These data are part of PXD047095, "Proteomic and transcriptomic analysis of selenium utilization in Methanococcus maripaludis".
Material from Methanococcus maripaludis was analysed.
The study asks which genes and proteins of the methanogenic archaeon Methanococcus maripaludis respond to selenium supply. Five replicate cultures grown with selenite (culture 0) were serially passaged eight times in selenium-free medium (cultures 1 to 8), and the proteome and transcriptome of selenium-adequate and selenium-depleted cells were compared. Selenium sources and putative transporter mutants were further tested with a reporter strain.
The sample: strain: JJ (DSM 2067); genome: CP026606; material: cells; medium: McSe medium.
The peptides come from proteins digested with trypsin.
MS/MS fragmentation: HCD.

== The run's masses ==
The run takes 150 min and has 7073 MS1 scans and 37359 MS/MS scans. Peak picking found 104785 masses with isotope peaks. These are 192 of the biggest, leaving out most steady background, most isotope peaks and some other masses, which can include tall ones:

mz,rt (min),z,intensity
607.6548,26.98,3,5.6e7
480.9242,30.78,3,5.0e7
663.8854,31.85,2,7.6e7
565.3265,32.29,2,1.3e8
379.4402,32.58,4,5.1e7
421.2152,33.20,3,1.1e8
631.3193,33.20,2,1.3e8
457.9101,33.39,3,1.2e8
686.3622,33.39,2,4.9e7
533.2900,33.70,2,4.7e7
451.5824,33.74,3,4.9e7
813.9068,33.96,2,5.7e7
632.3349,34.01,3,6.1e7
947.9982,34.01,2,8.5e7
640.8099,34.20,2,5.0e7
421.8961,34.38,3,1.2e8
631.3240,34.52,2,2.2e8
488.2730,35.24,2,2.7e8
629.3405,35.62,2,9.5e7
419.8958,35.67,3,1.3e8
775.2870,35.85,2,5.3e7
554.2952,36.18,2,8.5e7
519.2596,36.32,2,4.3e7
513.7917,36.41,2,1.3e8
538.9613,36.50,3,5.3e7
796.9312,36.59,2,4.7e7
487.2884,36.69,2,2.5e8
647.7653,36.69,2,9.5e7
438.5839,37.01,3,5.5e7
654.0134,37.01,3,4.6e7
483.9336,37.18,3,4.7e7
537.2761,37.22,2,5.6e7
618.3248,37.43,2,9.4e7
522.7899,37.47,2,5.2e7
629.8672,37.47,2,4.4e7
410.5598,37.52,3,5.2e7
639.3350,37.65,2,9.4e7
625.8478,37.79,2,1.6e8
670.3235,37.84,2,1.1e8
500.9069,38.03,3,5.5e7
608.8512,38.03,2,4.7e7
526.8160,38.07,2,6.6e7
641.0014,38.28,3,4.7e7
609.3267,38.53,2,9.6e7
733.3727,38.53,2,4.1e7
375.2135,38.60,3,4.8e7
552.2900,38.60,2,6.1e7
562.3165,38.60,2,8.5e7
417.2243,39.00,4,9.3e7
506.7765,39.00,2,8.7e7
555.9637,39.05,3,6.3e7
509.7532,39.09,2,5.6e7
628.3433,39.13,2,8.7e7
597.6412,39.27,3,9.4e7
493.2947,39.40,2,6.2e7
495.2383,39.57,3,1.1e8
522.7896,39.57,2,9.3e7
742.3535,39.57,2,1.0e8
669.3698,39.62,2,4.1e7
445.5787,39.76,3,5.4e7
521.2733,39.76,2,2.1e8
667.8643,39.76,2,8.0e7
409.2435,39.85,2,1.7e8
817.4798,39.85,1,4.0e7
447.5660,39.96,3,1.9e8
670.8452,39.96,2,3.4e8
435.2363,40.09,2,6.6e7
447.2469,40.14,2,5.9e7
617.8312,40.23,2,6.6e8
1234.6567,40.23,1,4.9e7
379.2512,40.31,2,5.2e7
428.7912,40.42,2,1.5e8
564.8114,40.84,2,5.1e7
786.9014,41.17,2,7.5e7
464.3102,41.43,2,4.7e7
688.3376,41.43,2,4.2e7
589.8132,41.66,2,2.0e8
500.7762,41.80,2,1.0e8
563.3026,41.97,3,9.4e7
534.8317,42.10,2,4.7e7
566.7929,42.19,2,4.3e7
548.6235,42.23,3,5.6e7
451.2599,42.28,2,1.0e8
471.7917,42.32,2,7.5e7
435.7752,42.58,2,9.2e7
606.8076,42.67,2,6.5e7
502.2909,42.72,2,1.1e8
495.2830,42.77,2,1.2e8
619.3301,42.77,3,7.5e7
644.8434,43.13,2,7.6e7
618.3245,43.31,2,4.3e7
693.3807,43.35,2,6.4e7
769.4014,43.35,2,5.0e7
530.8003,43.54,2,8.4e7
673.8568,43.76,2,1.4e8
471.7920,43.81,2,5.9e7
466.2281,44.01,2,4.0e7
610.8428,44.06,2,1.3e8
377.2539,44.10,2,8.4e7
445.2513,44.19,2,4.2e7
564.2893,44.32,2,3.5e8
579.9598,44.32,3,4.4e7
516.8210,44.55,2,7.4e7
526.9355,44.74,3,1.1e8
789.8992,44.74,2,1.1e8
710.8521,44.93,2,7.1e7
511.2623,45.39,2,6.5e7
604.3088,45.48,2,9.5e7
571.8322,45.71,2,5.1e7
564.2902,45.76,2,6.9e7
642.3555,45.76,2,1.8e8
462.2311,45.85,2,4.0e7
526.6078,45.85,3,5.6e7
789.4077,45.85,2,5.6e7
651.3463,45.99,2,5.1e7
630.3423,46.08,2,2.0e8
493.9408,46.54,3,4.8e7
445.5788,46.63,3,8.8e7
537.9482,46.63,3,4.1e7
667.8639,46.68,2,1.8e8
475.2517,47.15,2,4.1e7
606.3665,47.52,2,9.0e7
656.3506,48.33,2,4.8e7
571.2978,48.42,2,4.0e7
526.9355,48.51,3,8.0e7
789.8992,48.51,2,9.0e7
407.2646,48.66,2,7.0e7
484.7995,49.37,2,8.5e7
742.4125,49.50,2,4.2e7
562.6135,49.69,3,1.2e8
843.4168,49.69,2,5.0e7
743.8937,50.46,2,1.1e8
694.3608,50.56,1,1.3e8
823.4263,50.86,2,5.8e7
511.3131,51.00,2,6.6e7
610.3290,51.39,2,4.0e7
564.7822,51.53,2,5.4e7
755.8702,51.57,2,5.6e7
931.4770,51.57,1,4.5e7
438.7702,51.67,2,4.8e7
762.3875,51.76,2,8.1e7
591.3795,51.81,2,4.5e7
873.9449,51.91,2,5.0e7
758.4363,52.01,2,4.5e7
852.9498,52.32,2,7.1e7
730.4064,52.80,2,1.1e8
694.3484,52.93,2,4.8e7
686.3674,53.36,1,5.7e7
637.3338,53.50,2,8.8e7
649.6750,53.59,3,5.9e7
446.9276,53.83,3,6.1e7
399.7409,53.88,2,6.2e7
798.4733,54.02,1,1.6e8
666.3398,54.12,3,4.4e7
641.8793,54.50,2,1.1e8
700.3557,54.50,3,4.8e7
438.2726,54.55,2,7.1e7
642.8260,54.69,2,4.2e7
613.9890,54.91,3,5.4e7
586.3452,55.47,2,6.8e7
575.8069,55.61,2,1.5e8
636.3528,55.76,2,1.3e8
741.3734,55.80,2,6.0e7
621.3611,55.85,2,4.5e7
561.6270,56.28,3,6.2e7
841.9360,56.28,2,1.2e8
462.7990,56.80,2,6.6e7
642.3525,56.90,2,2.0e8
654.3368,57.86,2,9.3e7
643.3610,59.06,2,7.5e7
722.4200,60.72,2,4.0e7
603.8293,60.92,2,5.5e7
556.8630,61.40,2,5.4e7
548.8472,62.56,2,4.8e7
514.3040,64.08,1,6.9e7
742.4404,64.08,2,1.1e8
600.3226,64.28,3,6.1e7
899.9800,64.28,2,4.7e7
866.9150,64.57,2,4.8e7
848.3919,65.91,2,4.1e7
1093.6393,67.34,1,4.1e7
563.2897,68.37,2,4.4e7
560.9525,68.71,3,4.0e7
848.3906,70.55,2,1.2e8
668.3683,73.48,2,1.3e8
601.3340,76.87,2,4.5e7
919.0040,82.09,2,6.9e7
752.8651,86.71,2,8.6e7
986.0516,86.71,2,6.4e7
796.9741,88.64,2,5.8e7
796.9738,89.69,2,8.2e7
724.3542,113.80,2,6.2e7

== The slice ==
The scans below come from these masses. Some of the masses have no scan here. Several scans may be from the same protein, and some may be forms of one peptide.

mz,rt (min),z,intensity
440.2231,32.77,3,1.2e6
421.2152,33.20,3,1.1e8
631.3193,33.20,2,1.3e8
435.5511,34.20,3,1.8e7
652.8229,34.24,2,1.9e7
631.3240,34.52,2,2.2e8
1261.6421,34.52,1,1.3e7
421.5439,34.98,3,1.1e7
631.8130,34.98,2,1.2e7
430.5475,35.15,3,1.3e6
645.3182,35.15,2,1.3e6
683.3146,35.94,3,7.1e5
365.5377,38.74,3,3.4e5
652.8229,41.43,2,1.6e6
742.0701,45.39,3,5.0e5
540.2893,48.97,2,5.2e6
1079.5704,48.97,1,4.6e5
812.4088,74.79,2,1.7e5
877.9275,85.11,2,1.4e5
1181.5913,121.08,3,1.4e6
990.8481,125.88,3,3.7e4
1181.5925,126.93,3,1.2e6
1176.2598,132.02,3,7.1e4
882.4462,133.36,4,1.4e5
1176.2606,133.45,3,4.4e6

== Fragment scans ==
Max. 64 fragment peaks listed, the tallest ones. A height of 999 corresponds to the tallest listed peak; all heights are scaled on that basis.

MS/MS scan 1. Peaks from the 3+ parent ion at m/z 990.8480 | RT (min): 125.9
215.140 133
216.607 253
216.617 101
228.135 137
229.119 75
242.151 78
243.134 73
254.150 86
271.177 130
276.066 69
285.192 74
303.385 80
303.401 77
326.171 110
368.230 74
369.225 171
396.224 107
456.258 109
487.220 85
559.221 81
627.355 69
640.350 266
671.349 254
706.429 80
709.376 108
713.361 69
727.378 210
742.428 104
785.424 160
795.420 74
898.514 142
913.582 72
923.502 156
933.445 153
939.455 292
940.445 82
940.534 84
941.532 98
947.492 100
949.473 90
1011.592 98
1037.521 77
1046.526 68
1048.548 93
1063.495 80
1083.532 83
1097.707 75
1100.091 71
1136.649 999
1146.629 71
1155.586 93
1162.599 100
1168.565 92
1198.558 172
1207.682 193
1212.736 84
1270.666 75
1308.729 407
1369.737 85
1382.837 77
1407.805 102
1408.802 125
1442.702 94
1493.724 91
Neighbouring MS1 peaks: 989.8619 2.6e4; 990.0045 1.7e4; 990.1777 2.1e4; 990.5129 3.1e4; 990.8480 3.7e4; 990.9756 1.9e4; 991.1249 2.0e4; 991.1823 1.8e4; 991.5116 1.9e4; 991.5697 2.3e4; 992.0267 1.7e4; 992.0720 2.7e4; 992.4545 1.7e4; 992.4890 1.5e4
Peaks accounted for: y6 at 706.429, y8 +YA at 940.534, y10 +PV at 1136.649, y11 +A at 1207.682, y12 +T at 1308.729, y13 +V at 1407.805, b6 at 640.350, b7 +S at 727.378, b9 +PV at 923.502, b10 +C[Carbamidomethyl] at 1083.532, b11 +D at 1198.558, b7-H2O at 709.376, int PANL at 396.224, y8 13C at 941.532, y13 13C at 1408.802
Candidate: MPANLISPVC[Carbamidomethyl]DM[Oxidation]GSAVTAPVYAAILAYR isolated at M+3, probability 0.90
Source protein: 5,10-methenyltetrahydromethanopterin hydrogenase (hmd, Q6M0Z1)

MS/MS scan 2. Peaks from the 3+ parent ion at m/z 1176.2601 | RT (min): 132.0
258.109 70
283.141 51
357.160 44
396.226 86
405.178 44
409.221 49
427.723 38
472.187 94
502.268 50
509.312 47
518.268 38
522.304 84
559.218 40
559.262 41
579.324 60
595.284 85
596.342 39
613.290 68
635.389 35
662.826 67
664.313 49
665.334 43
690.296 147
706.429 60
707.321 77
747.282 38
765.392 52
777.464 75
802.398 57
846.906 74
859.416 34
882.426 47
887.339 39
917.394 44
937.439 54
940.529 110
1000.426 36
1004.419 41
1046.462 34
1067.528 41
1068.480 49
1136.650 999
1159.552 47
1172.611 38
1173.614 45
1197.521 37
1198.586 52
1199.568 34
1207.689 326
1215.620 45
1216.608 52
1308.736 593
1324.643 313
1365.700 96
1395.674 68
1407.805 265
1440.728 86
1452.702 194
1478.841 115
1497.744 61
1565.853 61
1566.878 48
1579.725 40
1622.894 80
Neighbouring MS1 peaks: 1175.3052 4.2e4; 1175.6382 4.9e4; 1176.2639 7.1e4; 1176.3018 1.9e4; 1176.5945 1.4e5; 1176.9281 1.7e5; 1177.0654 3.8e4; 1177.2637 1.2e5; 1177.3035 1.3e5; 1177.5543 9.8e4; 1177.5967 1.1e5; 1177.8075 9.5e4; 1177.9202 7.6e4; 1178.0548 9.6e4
Peaks accounted for: y3 +AYR at 409.221, y4 +L at 522.304, y5 +I at 635.389, y6 +A at 706.429, y7 +A at 777.464, y8 +Y at 940.529, y10 +PV at 1136.650, y11 +A at 1207.689, y12 +T at 1308.736, y13 +V at 1407.805, y14 +A at 1478.841, y16 +GS at 1622.894, b3 +GEA at 258.109, b4 +F at 405.178, b6 +K[Carbamyl]M at 707.321, b11 at 1215.620, b6-NH3 at 690.296, b11-NH3 at 1198.586, int PAN at 283.141, int PVC[Carbamidomethyl] at 357.160, int PANL at 396.226, int PVC[Carbamidomethyl]D at 472.187, int PVYAA at 502.268, int PANLI at 509.312, int PANLIS at 596.342
Candidate: GEAFK[Carbamyl]MPANLISPVC[Carbamidomethyl]DMGSAVTAPVYAAILAYR, probability 0.85
Source protein: 5,10-methenyltetrahydromethanopterin hydrogenase (hmd, Q6M0Z1)

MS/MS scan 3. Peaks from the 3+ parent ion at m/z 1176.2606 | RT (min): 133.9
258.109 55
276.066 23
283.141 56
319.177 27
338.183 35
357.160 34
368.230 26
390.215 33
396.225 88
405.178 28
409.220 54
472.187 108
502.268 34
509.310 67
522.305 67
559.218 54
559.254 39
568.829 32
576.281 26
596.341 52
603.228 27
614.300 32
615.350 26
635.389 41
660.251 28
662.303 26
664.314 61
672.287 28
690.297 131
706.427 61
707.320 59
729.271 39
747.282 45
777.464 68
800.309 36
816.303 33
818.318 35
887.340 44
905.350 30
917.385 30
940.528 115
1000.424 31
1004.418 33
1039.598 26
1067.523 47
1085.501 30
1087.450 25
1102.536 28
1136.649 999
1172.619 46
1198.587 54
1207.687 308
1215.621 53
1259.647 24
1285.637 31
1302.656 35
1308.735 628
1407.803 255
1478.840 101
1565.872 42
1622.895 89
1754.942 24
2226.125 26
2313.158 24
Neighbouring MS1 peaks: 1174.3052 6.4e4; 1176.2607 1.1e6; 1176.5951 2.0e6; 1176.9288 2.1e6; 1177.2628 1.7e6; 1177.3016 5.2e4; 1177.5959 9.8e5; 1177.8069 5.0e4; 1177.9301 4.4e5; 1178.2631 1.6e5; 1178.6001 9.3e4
The same precursor as scan 2, but 2 min later. Recurring here: scan 2's y7, y8, y10, y11, y12, y13, y14 and y16.
Peaks accounted for: y2 +YR at 338.183, y3 +A at 409.220, y4 +L at 522.305, y5 +I at 635.389, y6 +A at 706.427, y7 +A at 777.464, y8 +Y at 940.528, y9 +V at 1039.598, y10 +P at 1136.649, y10(2+) at 568.829, y11 +A at 1207.687, y12 +T at 1308.735, y13 +V at 1407.803, y14 +A at 1478.840, y15 +S at 1565.872, y16 +G at 1622.895, b3 +GEA at 258.109, b4 +F at 405.178, b5 +K[Carbamyl] at 576.281, b6 +M at 707.320, b10 at 1102.536, b11 +I at 1215.621, b12 +S at 1302.656, b5-NH3 at 559.254, b6-NH3 at 690.297, b11-NH3 at 1198.587, b12-NH3 at 1285.637, int C[Carbamidomethyl]D at 276.066, int PAN at 283.141, int FK[Carbamyl] at 319.177, int PVC[Carbamidomethyl] at 357.160, int AFK[Carbamyl] at 390.215, int PANL at 396.225, int PVC[Carbamidomethyl]D at 472.187, int PVYAA at 502.268, int PANLI at 509.310, int PANLIS at 596.341, int PVC[Carbamidomethyl]DM at 603.228, int PVYAAI at 615.350, int PVC[Carbamidomethyl]DMG at 660.251
Candidate: GEAFK[Carbamyl]MPANLISPVC[Carbamidomethyl]DMGSAVTAPVYAAILAYR, probability 0.90
Source protein: 5,10-methenyltetrahydromethanopterin hydrogenase (hmd, Q6M0Z1)

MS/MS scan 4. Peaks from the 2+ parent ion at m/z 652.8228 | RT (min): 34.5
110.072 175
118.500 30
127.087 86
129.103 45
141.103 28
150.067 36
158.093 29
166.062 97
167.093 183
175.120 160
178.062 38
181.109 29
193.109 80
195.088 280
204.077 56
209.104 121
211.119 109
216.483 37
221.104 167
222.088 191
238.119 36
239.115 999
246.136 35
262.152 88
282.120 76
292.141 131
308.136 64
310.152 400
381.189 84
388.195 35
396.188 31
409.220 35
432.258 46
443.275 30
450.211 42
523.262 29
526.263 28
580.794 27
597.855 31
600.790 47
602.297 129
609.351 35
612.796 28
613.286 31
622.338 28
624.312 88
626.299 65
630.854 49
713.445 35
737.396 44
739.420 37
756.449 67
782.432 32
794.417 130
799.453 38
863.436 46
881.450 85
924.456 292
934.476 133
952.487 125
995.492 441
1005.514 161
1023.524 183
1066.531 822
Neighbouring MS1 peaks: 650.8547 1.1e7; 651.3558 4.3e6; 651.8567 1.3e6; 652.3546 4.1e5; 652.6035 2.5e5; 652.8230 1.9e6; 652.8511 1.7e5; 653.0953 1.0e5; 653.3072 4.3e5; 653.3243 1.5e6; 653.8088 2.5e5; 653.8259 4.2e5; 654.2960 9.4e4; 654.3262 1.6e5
Peaks accounted for: nothing assigned
Candidate: unknown

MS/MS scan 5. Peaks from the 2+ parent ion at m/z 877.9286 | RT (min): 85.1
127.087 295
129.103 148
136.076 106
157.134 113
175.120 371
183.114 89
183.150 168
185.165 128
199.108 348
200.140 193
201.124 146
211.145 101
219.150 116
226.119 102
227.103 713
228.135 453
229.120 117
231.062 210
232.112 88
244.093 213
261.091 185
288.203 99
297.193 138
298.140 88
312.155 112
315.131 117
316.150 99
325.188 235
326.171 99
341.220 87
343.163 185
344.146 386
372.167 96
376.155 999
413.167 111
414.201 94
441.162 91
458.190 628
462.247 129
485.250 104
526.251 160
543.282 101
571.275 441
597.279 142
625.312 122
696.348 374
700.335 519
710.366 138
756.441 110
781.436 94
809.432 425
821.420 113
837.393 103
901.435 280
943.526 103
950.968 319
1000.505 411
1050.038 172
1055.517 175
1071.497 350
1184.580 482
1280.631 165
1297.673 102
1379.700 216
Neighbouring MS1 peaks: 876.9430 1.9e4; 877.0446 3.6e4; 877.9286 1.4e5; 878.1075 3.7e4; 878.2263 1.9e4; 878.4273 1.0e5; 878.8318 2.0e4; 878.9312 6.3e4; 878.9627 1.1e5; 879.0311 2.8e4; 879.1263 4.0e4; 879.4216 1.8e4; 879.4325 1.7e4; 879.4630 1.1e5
Peaks accounted for: y3 +PEM at 376.155, y7 at 700.335, y8 +H at 837.393, y10 +AY at 1071.497, y11 +I at 1184.580, y12 +I at 1297.673, b2 +DD at 231.062, b3 +L at 344.146, b4 +N at 458.190, b5 +I at 571.275, b9 at 1055.517, b12 +PGA at 1280.631, b13 +V at 1379.700, y2-H2O at 261.091, b4-NH3 at 441.162, b8-NH3 at 901.435, a3 at 316.150, a5 at 543.282, int PGA at 226.119, int GAV at 228.135, int PGAV at 325.188, int VPE at 326.171, int LNI at 341.220, int DLN at 343.163, int AYH at 372.167, int IAYH at 485.250, Imm-Y at 136.076
Candidate: DDLNIIAYHPGAVPEM, probability 0.99
Source protein: 5,10-methenyltetrahydromethanopterin hydrogenase (hmd, Q6M0Z1)

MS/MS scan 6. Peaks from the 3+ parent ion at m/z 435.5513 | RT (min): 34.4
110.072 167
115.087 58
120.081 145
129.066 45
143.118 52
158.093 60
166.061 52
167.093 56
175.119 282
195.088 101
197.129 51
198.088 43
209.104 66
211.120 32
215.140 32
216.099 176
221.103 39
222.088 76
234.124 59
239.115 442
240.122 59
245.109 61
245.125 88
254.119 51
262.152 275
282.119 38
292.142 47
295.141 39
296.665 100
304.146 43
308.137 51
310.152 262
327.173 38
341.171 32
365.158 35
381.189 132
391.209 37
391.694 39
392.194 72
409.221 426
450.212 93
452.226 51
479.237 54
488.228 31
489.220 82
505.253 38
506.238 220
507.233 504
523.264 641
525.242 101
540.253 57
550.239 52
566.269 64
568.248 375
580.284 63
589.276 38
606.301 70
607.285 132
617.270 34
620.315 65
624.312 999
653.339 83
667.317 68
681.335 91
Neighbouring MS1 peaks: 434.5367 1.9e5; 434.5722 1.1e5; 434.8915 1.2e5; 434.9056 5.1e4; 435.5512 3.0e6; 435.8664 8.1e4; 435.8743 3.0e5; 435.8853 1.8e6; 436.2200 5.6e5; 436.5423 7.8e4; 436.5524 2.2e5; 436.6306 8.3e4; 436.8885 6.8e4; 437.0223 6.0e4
Peaks accounted for: nothing assigned
Candidate: no confident match

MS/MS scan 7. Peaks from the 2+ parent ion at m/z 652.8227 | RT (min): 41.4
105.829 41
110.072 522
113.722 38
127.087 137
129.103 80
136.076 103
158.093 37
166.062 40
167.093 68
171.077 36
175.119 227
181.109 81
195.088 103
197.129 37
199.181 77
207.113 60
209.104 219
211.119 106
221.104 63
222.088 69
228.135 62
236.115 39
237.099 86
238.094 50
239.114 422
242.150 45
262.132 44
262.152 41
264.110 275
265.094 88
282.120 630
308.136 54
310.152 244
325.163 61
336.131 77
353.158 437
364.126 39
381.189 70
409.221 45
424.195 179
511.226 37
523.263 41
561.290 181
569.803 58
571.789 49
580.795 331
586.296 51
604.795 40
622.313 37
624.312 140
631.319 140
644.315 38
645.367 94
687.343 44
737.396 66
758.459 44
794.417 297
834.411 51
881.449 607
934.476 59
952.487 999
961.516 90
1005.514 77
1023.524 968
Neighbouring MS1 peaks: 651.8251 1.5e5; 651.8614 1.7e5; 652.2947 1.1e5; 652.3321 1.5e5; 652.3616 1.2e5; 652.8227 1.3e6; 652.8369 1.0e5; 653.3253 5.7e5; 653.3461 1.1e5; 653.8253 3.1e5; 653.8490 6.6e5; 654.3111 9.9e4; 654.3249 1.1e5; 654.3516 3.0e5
Peaks accounted for: y1 +R at 175.119, y2 +S at 262.152, y3 +F at 409.221, y4 +N at 523.263, y5 +T at 624.312, y6 +I at 737.396, y7 +G at 794.417, y8 +S at 881.449, y9 +A at 952.487, y10 +A at 1023.524, y11(2+) +H at 580.795, b2 +[Carbamyl]-TH at 282.120, b3 +A at 353.158, b4 +A at 424.195, b5 +S at 511.226, y1-NH3 at 158.093, y9-H2O at 934.476, y10-H2O at 1005.514, y11-H2O(2+) at 571.789, b2-H2O at 264.110, a3 at 325.163, int HA-CO at 181.109, int HA at 209.104, Imm-H at 110.072
Candidate: [Carbamyl]-THAASGITNFSR, probability 0.90
Source protein: 5,10-methenyltetrahydromethanopterin hydrogenase (hmd, Q6M0Z1)

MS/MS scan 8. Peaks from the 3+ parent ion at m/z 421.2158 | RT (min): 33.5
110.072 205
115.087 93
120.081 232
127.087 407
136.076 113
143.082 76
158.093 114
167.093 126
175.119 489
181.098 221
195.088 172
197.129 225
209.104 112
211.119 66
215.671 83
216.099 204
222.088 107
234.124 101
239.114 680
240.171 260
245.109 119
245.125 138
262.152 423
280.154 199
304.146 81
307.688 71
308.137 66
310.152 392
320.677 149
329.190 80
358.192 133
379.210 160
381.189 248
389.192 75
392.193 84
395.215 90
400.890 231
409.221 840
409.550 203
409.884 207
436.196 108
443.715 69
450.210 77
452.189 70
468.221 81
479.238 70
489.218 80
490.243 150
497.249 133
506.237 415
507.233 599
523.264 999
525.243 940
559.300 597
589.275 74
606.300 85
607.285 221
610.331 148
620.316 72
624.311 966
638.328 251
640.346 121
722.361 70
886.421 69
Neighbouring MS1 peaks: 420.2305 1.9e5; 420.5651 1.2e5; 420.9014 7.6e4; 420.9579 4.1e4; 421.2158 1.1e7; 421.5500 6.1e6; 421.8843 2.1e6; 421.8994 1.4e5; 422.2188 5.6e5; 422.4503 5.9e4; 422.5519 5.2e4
Compared with scan 7, the neutral mass is about 43.01 Da lighter. Recurring here: scan 7's y1, y2, y3, y4 and y5. Moved by the same mass: scan 7's b2 to 239.114, b3 to 310.152, b4 to 381.189, b5 to 468.221.
Peaks accounted for: y1 +R at 175.119, y2 +S at 262.152, y3 +F at 409.221, y4 +N at 523.264, y5 +T at 624.311, b2 +TH at 239.114, b3 +A at 310.152, b4 +A at 381.189, b5 +S at 468.221, b6 +G at 525.243, b7 +I at 638.328, y1-NH3 at 158.093, y2-NH3 at 245.125, y3-NH3 at 392.193, y4-NH3 at 506.237, y5-H2O at 606.300, y5-NH3 at 607.285, y5-NH3(2+) at 304.146, b5-H2O at 450.210, b6-H2O at 507.233, b7-H2O at 620.316, a2 at 211.119, a6 at 497.249, a7 at 610.331, int AA-CO at 115.087, int AA at 143.082, int HA at 209.104, int TN at 216.099, Imm-H at 110.072, Imm-F at 120.081
Candidate: THAASGITNFSR, probability 0.99
Source protein: 5,10-methenyltetrahydromethanopterin hydrogenase (hmd, Q6M0Z1)

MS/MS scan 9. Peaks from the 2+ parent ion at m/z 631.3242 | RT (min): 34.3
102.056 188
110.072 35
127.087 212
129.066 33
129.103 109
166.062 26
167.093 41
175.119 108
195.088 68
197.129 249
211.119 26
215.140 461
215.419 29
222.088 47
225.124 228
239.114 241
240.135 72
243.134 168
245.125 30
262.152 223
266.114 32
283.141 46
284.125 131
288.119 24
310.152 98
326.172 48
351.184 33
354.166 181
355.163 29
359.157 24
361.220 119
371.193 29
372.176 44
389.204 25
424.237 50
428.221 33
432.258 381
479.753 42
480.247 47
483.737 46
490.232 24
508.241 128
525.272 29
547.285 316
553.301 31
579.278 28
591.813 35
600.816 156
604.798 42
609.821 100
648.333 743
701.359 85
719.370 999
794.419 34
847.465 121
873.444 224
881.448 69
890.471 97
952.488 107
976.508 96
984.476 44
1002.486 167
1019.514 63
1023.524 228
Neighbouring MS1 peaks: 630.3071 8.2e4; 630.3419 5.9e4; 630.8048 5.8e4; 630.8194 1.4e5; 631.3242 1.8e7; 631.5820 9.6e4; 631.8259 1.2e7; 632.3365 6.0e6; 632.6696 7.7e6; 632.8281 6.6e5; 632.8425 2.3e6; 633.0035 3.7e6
The same neutral mass as scan 8, in a different charge state. Recurring here: that scan's b2, b3, y1 and y2.
Peaks accounted for: y1 +R at 175.119, y2 +S at 262.152, y7 at 794.419, y8 +S at 881.448, y9 +A at 952.488, y10 +A at 1023.524, b2 +TH at 239.114, b3 +A at 310.152, y2-NH3 at 245.125, a2 at 211.119, Imm-H at 110.072
Candidate: THAASGITNFSR, probability 0.90
Source protein: 5,10-methenyltetrahydromethanopterin hydrogenase (hmd, Q6M0Z1)

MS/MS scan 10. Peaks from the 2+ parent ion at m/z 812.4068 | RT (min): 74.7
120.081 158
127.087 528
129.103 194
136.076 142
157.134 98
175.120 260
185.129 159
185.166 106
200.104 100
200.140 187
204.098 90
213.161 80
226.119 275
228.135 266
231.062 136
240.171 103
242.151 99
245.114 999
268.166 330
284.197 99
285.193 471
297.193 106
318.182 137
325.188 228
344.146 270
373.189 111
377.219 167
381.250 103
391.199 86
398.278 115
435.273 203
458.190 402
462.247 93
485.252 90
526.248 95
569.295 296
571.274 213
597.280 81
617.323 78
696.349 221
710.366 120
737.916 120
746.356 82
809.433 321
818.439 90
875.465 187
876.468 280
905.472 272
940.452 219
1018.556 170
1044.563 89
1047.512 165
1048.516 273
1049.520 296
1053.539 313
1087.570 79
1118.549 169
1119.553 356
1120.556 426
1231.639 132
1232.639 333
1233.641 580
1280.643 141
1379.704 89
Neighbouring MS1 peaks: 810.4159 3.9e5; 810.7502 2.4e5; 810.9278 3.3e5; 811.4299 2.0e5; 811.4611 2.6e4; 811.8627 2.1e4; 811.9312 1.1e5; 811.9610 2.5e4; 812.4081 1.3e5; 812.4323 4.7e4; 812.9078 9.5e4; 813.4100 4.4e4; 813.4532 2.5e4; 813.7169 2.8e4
Against scan 5, this peptide measures about 131.04 Da lighter. Recurring here: scan 5's b2, b3, b4, b5, b12 and b13. Moved by the same mass: that scan's y3 to 245.114 (y2 here), y7 to 569.295 (y6 here), y10 to 940.452 (y9 here), y11 to 1053.539 (y10 here).
Peaks accounted for: y2 +PE at 245.114, y6 at 569.295, y9 +AYH at 940.452, y10 +I at 1053.539, b2 +DD at 231.062, b3 +L at 344.146, b4 +N at 458.190, b5 +I at 571.274, b12 at 1280.643, b13 +V at 1379.704, int PGA at 226.119, int GAV at 228.135, int AVP at 268.166, int PGAV at 325.188, int IAYH at 485.252, Imm-Y at 136.076
Candidate: DDLNIIAYHPGAVPE, probability 0.99
Source protein: 5,10-methenyltetrahydromethanopterin hydrogenase (hmd, Q6M0Z1)

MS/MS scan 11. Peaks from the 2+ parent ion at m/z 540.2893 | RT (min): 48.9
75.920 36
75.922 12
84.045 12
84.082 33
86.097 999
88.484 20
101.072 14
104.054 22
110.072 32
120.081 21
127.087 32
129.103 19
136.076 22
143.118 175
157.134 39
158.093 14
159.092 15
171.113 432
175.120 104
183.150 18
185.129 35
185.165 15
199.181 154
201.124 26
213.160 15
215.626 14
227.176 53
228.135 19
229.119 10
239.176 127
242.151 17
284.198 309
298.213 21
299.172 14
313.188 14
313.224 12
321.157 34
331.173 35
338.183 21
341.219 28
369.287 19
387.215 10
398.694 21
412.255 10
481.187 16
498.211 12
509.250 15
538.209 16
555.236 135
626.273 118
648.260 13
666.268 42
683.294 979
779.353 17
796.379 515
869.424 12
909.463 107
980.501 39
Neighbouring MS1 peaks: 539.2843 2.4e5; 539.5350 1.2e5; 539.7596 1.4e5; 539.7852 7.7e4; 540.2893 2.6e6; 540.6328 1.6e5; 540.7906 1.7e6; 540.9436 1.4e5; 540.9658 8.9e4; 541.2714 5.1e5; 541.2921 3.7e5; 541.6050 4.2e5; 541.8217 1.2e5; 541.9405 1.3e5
Peaks accounted for: y1 +R at 175.120, y2 +Y at 338.183, y3 +C[Carbamidomethyl] at 498.211, y4 +G at 555.236, y5 +A at 626.273, y6 +G at 683.294, y7 +L at 796.379, y7(2+) at 398.694, y8 +I at 909.463, y9 +A at 980.501, b2 +VA at 171.113, b3 +I at 284.198, y1-NH3 at 158.093, y2-NH3 at 321.157, y3-NH3 at 481.187, y4-NH3 at 538.209, y6-NH3 at 666.268, y7-NH3 at 779.353, a2 at 143.118, int AI-CO at 157.134, int AI at 185.129, int IL-CO at 199.181, int IL at 227.176, int LGA at 242.151, int AIL at 298.213, int LGAG at 299.172, Imm-L/I at 86.097, Imm-Y at 136.076
Candidate: VAILGAGC[Carbamidomethyl]YR, probability 0.99
Source protein: 5,10-methenyltetrahydromethanopterin hydrogenase (hmd, Q6M0Z1)

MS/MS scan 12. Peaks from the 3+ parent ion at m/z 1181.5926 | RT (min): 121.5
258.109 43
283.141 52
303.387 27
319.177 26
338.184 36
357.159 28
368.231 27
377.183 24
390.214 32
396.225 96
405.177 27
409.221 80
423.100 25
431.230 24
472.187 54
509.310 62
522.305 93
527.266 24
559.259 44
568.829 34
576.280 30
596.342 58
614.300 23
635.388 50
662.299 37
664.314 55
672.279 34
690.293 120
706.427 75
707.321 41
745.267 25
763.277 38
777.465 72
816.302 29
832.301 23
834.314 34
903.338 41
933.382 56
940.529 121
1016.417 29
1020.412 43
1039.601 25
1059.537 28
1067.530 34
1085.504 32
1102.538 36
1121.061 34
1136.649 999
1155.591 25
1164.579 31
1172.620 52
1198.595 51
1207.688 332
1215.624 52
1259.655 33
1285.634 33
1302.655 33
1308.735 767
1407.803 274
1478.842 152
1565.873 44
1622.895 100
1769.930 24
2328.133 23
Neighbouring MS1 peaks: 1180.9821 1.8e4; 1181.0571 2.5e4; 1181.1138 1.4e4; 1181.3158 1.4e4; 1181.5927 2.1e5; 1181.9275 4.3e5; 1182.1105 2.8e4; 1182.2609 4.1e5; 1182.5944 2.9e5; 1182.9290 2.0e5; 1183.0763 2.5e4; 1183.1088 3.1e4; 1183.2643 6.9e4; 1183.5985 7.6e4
Relative to scan 3, the neutral mass is about 16.00 Da heavier. Recurring here: that scan's y10, y10(2+), y11, y12, y13, y14, y15 and y16.
Peaks accounted for: y2 +YR at 338.184, y3 +A at 409.221, y4 +L at 522.305, y5 +I at 635.388, y6 +A at 706.427, y7 +A at 777.465, y8 +Y at 940.529, y9 +V at 1039.601, y10 +P at 1136.649, y10(2+) at 568.829, y11 +A at 1207.688, y12 +T at 1308.735, y13 +V at 1407.803, y14 +A at 1478.842, y15 +S at 1565.873, y16 +G at 1622.895, y17 +M[Oxidation] at 1769.930, y21(2+) at 1121.061, y22 +S at 2328.133, y22(2+) at 1164.579, b3 +GEA at 258.109, b4 +F at 405.177, b5 +K[Carbamyl] at 576.280, b6 +M at 707.321, b10 at 1102.538, b11 +I at 1215.624, b12 +S at 1302.655, b5-NH3 at 559.259, b6-NH3 at 690.293, b10-NH3 at 1085.504, b11-NH3 at 1198.595, b12-NH3 at 1285.634, a4 at 377.183, int PAN at 283.141, int FK[Carbamyl] at 319.177, int PVC[Carbamidomethyl] at 357.159, int AFK[Carbamyl] at 390.214, int PANL at 396.225, int C[Carbamidomethyl]DM[Oxidation] at 423.100, int APVY at 431.230, int PVC[Carbamidomethyl]D at 472.187, int PANLI at 509.310, int PANLIS at 596.342
Candidate: GEAFK[Carbamyl]MPANLISPVC[Carbamidomethyl]DM[Oxidation]GSAVTAPVYAAILAYR, probability 0.90
Source protein: 5,10-methenyltetrahydromethanopterin hydrogenase (hmd, Q6M0Z1)

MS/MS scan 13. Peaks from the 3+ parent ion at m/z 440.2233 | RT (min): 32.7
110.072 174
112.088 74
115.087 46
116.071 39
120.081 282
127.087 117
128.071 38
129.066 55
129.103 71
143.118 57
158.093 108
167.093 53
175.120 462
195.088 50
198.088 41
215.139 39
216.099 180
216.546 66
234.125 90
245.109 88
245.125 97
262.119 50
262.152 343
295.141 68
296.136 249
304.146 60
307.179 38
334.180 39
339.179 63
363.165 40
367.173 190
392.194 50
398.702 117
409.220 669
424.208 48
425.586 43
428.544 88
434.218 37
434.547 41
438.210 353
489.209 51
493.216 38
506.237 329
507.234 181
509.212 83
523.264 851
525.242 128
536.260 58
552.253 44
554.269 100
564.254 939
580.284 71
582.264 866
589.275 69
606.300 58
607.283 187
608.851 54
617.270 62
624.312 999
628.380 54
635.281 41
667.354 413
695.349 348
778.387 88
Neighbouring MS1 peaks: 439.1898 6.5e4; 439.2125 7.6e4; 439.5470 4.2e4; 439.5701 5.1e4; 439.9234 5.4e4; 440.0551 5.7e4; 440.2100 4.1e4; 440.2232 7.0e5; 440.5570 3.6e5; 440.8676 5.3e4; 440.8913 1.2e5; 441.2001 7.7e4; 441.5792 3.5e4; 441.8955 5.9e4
Compared with scan 9, this peptide measures about 57.01 Da heavier. Shared peaks include scan 9's y1 and y2. Moved by the same mass: that scan's b2 to 296.136, b3 to 367.173.
Peaks accounted for: y1 +R at 175.120, y2 +S at 262.152, y3 +F at 409.220, y4 +N at 523.264, y5 +T at 624.312, b2 +[Carbamidomethyl]-TH at 296.136, b3 +A at 367.173, b4 +A at 438.210, b5 +S at 525.242, b6 +G at 582.264, b7 +I at 695.349, b8(2+) +T at 398.702, y1-NH3 at 158.093, y2-NH3 at 245.125, y3-NH3 at 392.194, y4-NH3 at 506.237, y5-H2O at 606.300, y5-NH3 at 607.283, y5-NH3(2+) at 304.146, b5-H2O at 507.234, b6-H2O at 564.254, b8-H2O at 778.387, a3 at 339.179, a6 at 554.269, a7 at 667.354, prec-H2O(3+) at 434.218, prec-NH3(3+) at 434.547, int TN-H2O at 198.088, int IT at 215.139, int TN at 216.099, int NF-CO at 234.125, int NF at 262.119, int TNF at 363.165, Imm-H at 110.072, Imm-R-NH3 at 112.088, Imm-F at 120.081
Candidate: [Carbamidomethyl]-THAASGITNFSR, probability 0.50; TH[Carbamidomethyl]AASGITNFSR, probability 0.25
The fragments leave the site open.
Source protein: 5,10-methenyltetrahydromethanopterin hydrogenase (hmd, Q6M0Z1), if the peptide is right

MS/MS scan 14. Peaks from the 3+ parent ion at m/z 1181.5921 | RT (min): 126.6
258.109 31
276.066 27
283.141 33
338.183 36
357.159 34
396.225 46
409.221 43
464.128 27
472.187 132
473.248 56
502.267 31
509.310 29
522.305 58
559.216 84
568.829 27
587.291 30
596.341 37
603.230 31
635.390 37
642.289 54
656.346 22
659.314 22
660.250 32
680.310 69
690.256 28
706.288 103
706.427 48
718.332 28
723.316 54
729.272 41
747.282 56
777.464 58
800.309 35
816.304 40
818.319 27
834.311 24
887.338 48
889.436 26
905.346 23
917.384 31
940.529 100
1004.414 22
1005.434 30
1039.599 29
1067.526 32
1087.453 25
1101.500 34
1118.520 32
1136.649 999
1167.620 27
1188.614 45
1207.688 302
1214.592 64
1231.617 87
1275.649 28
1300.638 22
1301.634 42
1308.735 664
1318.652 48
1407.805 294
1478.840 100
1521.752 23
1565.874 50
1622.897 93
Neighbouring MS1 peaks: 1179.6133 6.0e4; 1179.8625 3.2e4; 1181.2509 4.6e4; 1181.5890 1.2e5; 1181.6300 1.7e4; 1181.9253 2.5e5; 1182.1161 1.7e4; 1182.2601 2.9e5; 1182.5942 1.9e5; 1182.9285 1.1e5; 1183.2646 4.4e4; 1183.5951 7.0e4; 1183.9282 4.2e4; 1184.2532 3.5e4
Same precursor as scan 12, but 5 min later. A modification may sit on another residue here, which would move the fragments between the two sites. Shared peaks include that scan's y10, y10(2+), y11, y12, y13, y14, y15 and y16.
Peaks accounted for: y2 +YR at 338.183, y3 +A at 409.221, y4 +L at 522.305, y5 +I at 635.390, y6 +A at 706.427, y7 +A at 777.464, y8 +Y at 940.529, y9 +V at 1039.599, y10 +P at 1136.649, y10(2+) at 568.829, y11 +A at 1207.688, y12 +T at 1308.735, y13 +V at 1407.805, y14 +A at 1478.840, y15 +S at 1565.874, y16 +G at 1622.897, b3 +GEA at 258.109, b6 +FK[Carbamyl]M[Oxidation] at 723.316, b11 at 1231.617, b12 +S at 1318.652, b6-CH4SO at 659.314, b6-NH3 at 706.288, b10-NH3 at 1101.500, b11-CH4SO at 1167.620, b11-NH3 at 1214.592, b12-H2O at 1300.638, b12-NH3 at 1301.634, int C[Carbamidomethyl]D at 276.066, int PAN at 283.141, int PVC[Carbamidomethyl] at 357.159, int PANL at 396.225, int C[Carbamidomethyl]DMG at 464.128, int PVC[Carbamidomethyl]D at 472.187, int PVYAA at 502.267, int PANLI at 509.310, int PANLIS at 596.341, int PVC[Carbamidomethyl]DM at 603.230, int PVC[Carbamidomethyl]DMG at 660.250
Candidate: GEAFK[Carbamyl]M[Oxidation]PANLISPVC[Carbamidomethyl]DMGSAVTAPVYAAILAYR, probability 0.90
Source protein: 5,10-methenyltetrahydromethanopterin hydrogenase (hmd, Q6M0Z1)

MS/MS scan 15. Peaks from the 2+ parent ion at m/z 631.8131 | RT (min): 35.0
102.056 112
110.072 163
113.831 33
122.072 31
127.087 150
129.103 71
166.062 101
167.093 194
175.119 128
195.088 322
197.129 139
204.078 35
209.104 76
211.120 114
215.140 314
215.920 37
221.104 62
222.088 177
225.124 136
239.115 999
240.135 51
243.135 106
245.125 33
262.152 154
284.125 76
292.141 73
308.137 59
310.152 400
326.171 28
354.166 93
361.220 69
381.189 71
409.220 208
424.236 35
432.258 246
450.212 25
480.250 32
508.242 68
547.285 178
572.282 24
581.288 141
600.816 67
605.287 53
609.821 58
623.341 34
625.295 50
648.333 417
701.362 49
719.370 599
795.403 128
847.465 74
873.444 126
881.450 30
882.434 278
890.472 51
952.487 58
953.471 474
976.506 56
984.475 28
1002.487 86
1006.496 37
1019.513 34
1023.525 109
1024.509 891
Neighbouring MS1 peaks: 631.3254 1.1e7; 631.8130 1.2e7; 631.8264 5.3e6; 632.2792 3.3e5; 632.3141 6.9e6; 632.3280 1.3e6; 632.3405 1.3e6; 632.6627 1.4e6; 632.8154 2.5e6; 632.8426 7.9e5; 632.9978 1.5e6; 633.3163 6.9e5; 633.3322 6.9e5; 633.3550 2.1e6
Compared with scan 9, this peptide measures about 0.98 Da heavier. The peaks in common include that scan's b2, b3, y1 and y2. Shifted by that mass: scan 9's y7 to 795.403, y8 to 882.434, y9 to 953.471, y10 to 1024.509.
Peaks accounted for: y1 +R at 175.119, y2 +S at 262.152, y3 +F at 409.220, y5 +TN[Deamidated] at 625.295, y7 +GI at 795.403, y8 +S at 882.434, y9 +A at 953.471, y10 +A at 1024.509, y11(2+) +H at 581.288, b2 +TH at 239.115, b3 +A at 310.152, b4 +A at 381.189, y2-NH3 at 245.125, y10-H2O at 1006.496, y11-H2O(2+) at 572.282, b2-H2O at 221.104, b3-H2O at 292.141, b5-H2O at 450.212, a2 at 211.120, int IT-H2O at 197.129, int HA at 209.104, int IT at 215.140, Imm-H at 110.072
Candidate: THAASGITN[Deamidated]FSR, probability 0.98
Source protein: 5,10-methenyltetrahydromethanopterin hydrogenase (hmd, Q6M0Z1)

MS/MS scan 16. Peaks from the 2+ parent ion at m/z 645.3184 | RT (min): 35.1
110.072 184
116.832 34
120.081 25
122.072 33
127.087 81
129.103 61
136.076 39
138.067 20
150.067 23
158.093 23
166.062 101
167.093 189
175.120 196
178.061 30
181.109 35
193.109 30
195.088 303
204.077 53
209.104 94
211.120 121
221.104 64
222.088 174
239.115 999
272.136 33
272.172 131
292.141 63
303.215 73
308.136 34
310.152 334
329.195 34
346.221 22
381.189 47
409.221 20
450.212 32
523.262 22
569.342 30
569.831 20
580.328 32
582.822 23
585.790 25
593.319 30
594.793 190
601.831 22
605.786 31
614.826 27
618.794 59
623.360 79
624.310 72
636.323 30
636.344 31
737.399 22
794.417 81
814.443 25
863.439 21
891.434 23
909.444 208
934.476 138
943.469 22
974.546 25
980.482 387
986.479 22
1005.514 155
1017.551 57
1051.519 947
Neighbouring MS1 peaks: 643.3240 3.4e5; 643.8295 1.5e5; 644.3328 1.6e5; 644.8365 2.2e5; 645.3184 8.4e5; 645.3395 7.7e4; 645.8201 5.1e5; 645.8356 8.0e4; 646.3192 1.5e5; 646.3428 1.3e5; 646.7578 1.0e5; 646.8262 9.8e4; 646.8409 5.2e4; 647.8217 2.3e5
Against scan 9, this peptide measures about 27.99 Da heavier. Shared peaks include that scan's b2, b3, y1 and y7. Moved by the same mass: that scan's y8 to 909.444, y9 to 980.482, y10 to 1051.519.
Peaks accounted for: y1 +R at 175.120, y3 +FS at 409.221, y4 +N at 523.262, y5 +T at 624.310, y6 +I at 737.399, y7 +G at 794.417, y8 +S[Formyl] at 909.444, y9 +A at 980.482, y10 +A at 1051.519, y11(2+) +H at 594.793, b2 +TH at 239.115, b3 +A at 310.152, b4 +A at 381.189, y1-NH3 at 158.093, y8-H2O at 891.434, y11-H2O(2+) at 585.790, b2-H2O at 221.104, b3-H2O at 292.141, a2 at 211.120, int HA-CO at 181.109, int HA at 209.104, Imm-H at 110.072, Imm-F at 120.081
Candidate: THAAS[Formyl]GITNFSR, probability 0.90
Source protein: 5,10-methenyltetrahydromethanopterin hydrogenase (hmd, Q6M0Z1)

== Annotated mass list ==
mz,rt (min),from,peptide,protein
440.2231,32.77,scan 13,[Carbamidomethyl]-THAASGITNFSR (uncertain),"hmd, if the peptide is right"
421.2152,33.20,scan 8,THAASGITNFSR,hmd
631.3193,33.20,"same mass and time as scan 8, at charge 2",THAASGITNFSR,hmd
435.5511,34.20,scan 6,unknown,-
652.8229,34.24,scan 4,unknown,-
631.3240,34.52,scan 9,THAASGITNFSR,hmd
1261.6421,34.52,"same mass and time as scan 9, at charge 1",THAASGITNFSR,hmd
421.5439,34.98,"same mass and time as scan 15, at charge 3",THAASGITN[Deamidated]FSR,hmd
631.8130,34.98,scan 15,THAASGITN[Deamidated]FSR,hmd
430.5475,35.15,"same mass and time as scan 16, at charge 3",THAAS[Formyl]GITNFSR,hmd
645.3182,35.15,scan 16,THAAS[Formyl]GITNFSR,hmd
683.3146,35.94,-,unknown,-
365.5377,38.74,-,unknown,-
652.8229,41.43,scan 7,[Carbamyl]-THAASGITNFSR,hmd
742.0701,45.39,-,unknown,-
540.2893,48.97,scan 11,VAILGAGC[Carbamidomethyl]YR,hmd
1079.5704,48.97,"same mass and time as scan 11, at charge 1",VAILGAGC[Carbamidomethyl]YR,hmd
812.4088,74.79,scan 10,DDLNIIAYHPGAVPE,hmd
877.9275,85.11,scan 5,DDLNIIAYHPGAVPEM,hmd
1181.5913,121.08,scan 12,GEAFK[Carbamyl]MPANLISPVC[Carbamidomethyl]DM[Oxidation]GSAVTAPVYAAILAYR,hmd
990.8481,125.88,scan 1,MPANLISPVC[Carbamidomethyl]DM[Oxidation]GSAVTAPVYAAILAYR isolated at M+3,hmd
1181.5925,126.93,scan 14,GEAFK[Carbamyl]M[Oxidation]PANLISPVC[Carbamidomethyl]DMGSAVTAPVYAAILAYR,hmd
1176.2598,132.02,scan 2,GEAFK[Carbamyl]MPANLISPVC[Carbamidomethyl]DMGSAVTAPVYAAILAYR,hmd
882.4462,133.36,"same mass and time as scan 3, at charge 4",GEAFK[Carbamyl]MPANLISPVC[Carbamidomethyl]DMGSAVTAPVYAAILAYR,hmd
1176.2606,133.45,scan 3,GEAFK[Carbamyl]MPANLISPVC[Carbamidomethyl]DMGSAVTAPVYAAILAYR,hmd

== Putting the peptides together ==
- Scans 1, 2, 3, 5, 7, 8, 9, 10, 11, 12, 14, 15 and 16: 6 peptides of 5,10-methenyltetrahydromethanopterin hydrogenase (hmd, Q6M0Z1). These scans cover residues 3-24, 193-208 and 236-268 of its 354 residues. Scan 13 may belong here too.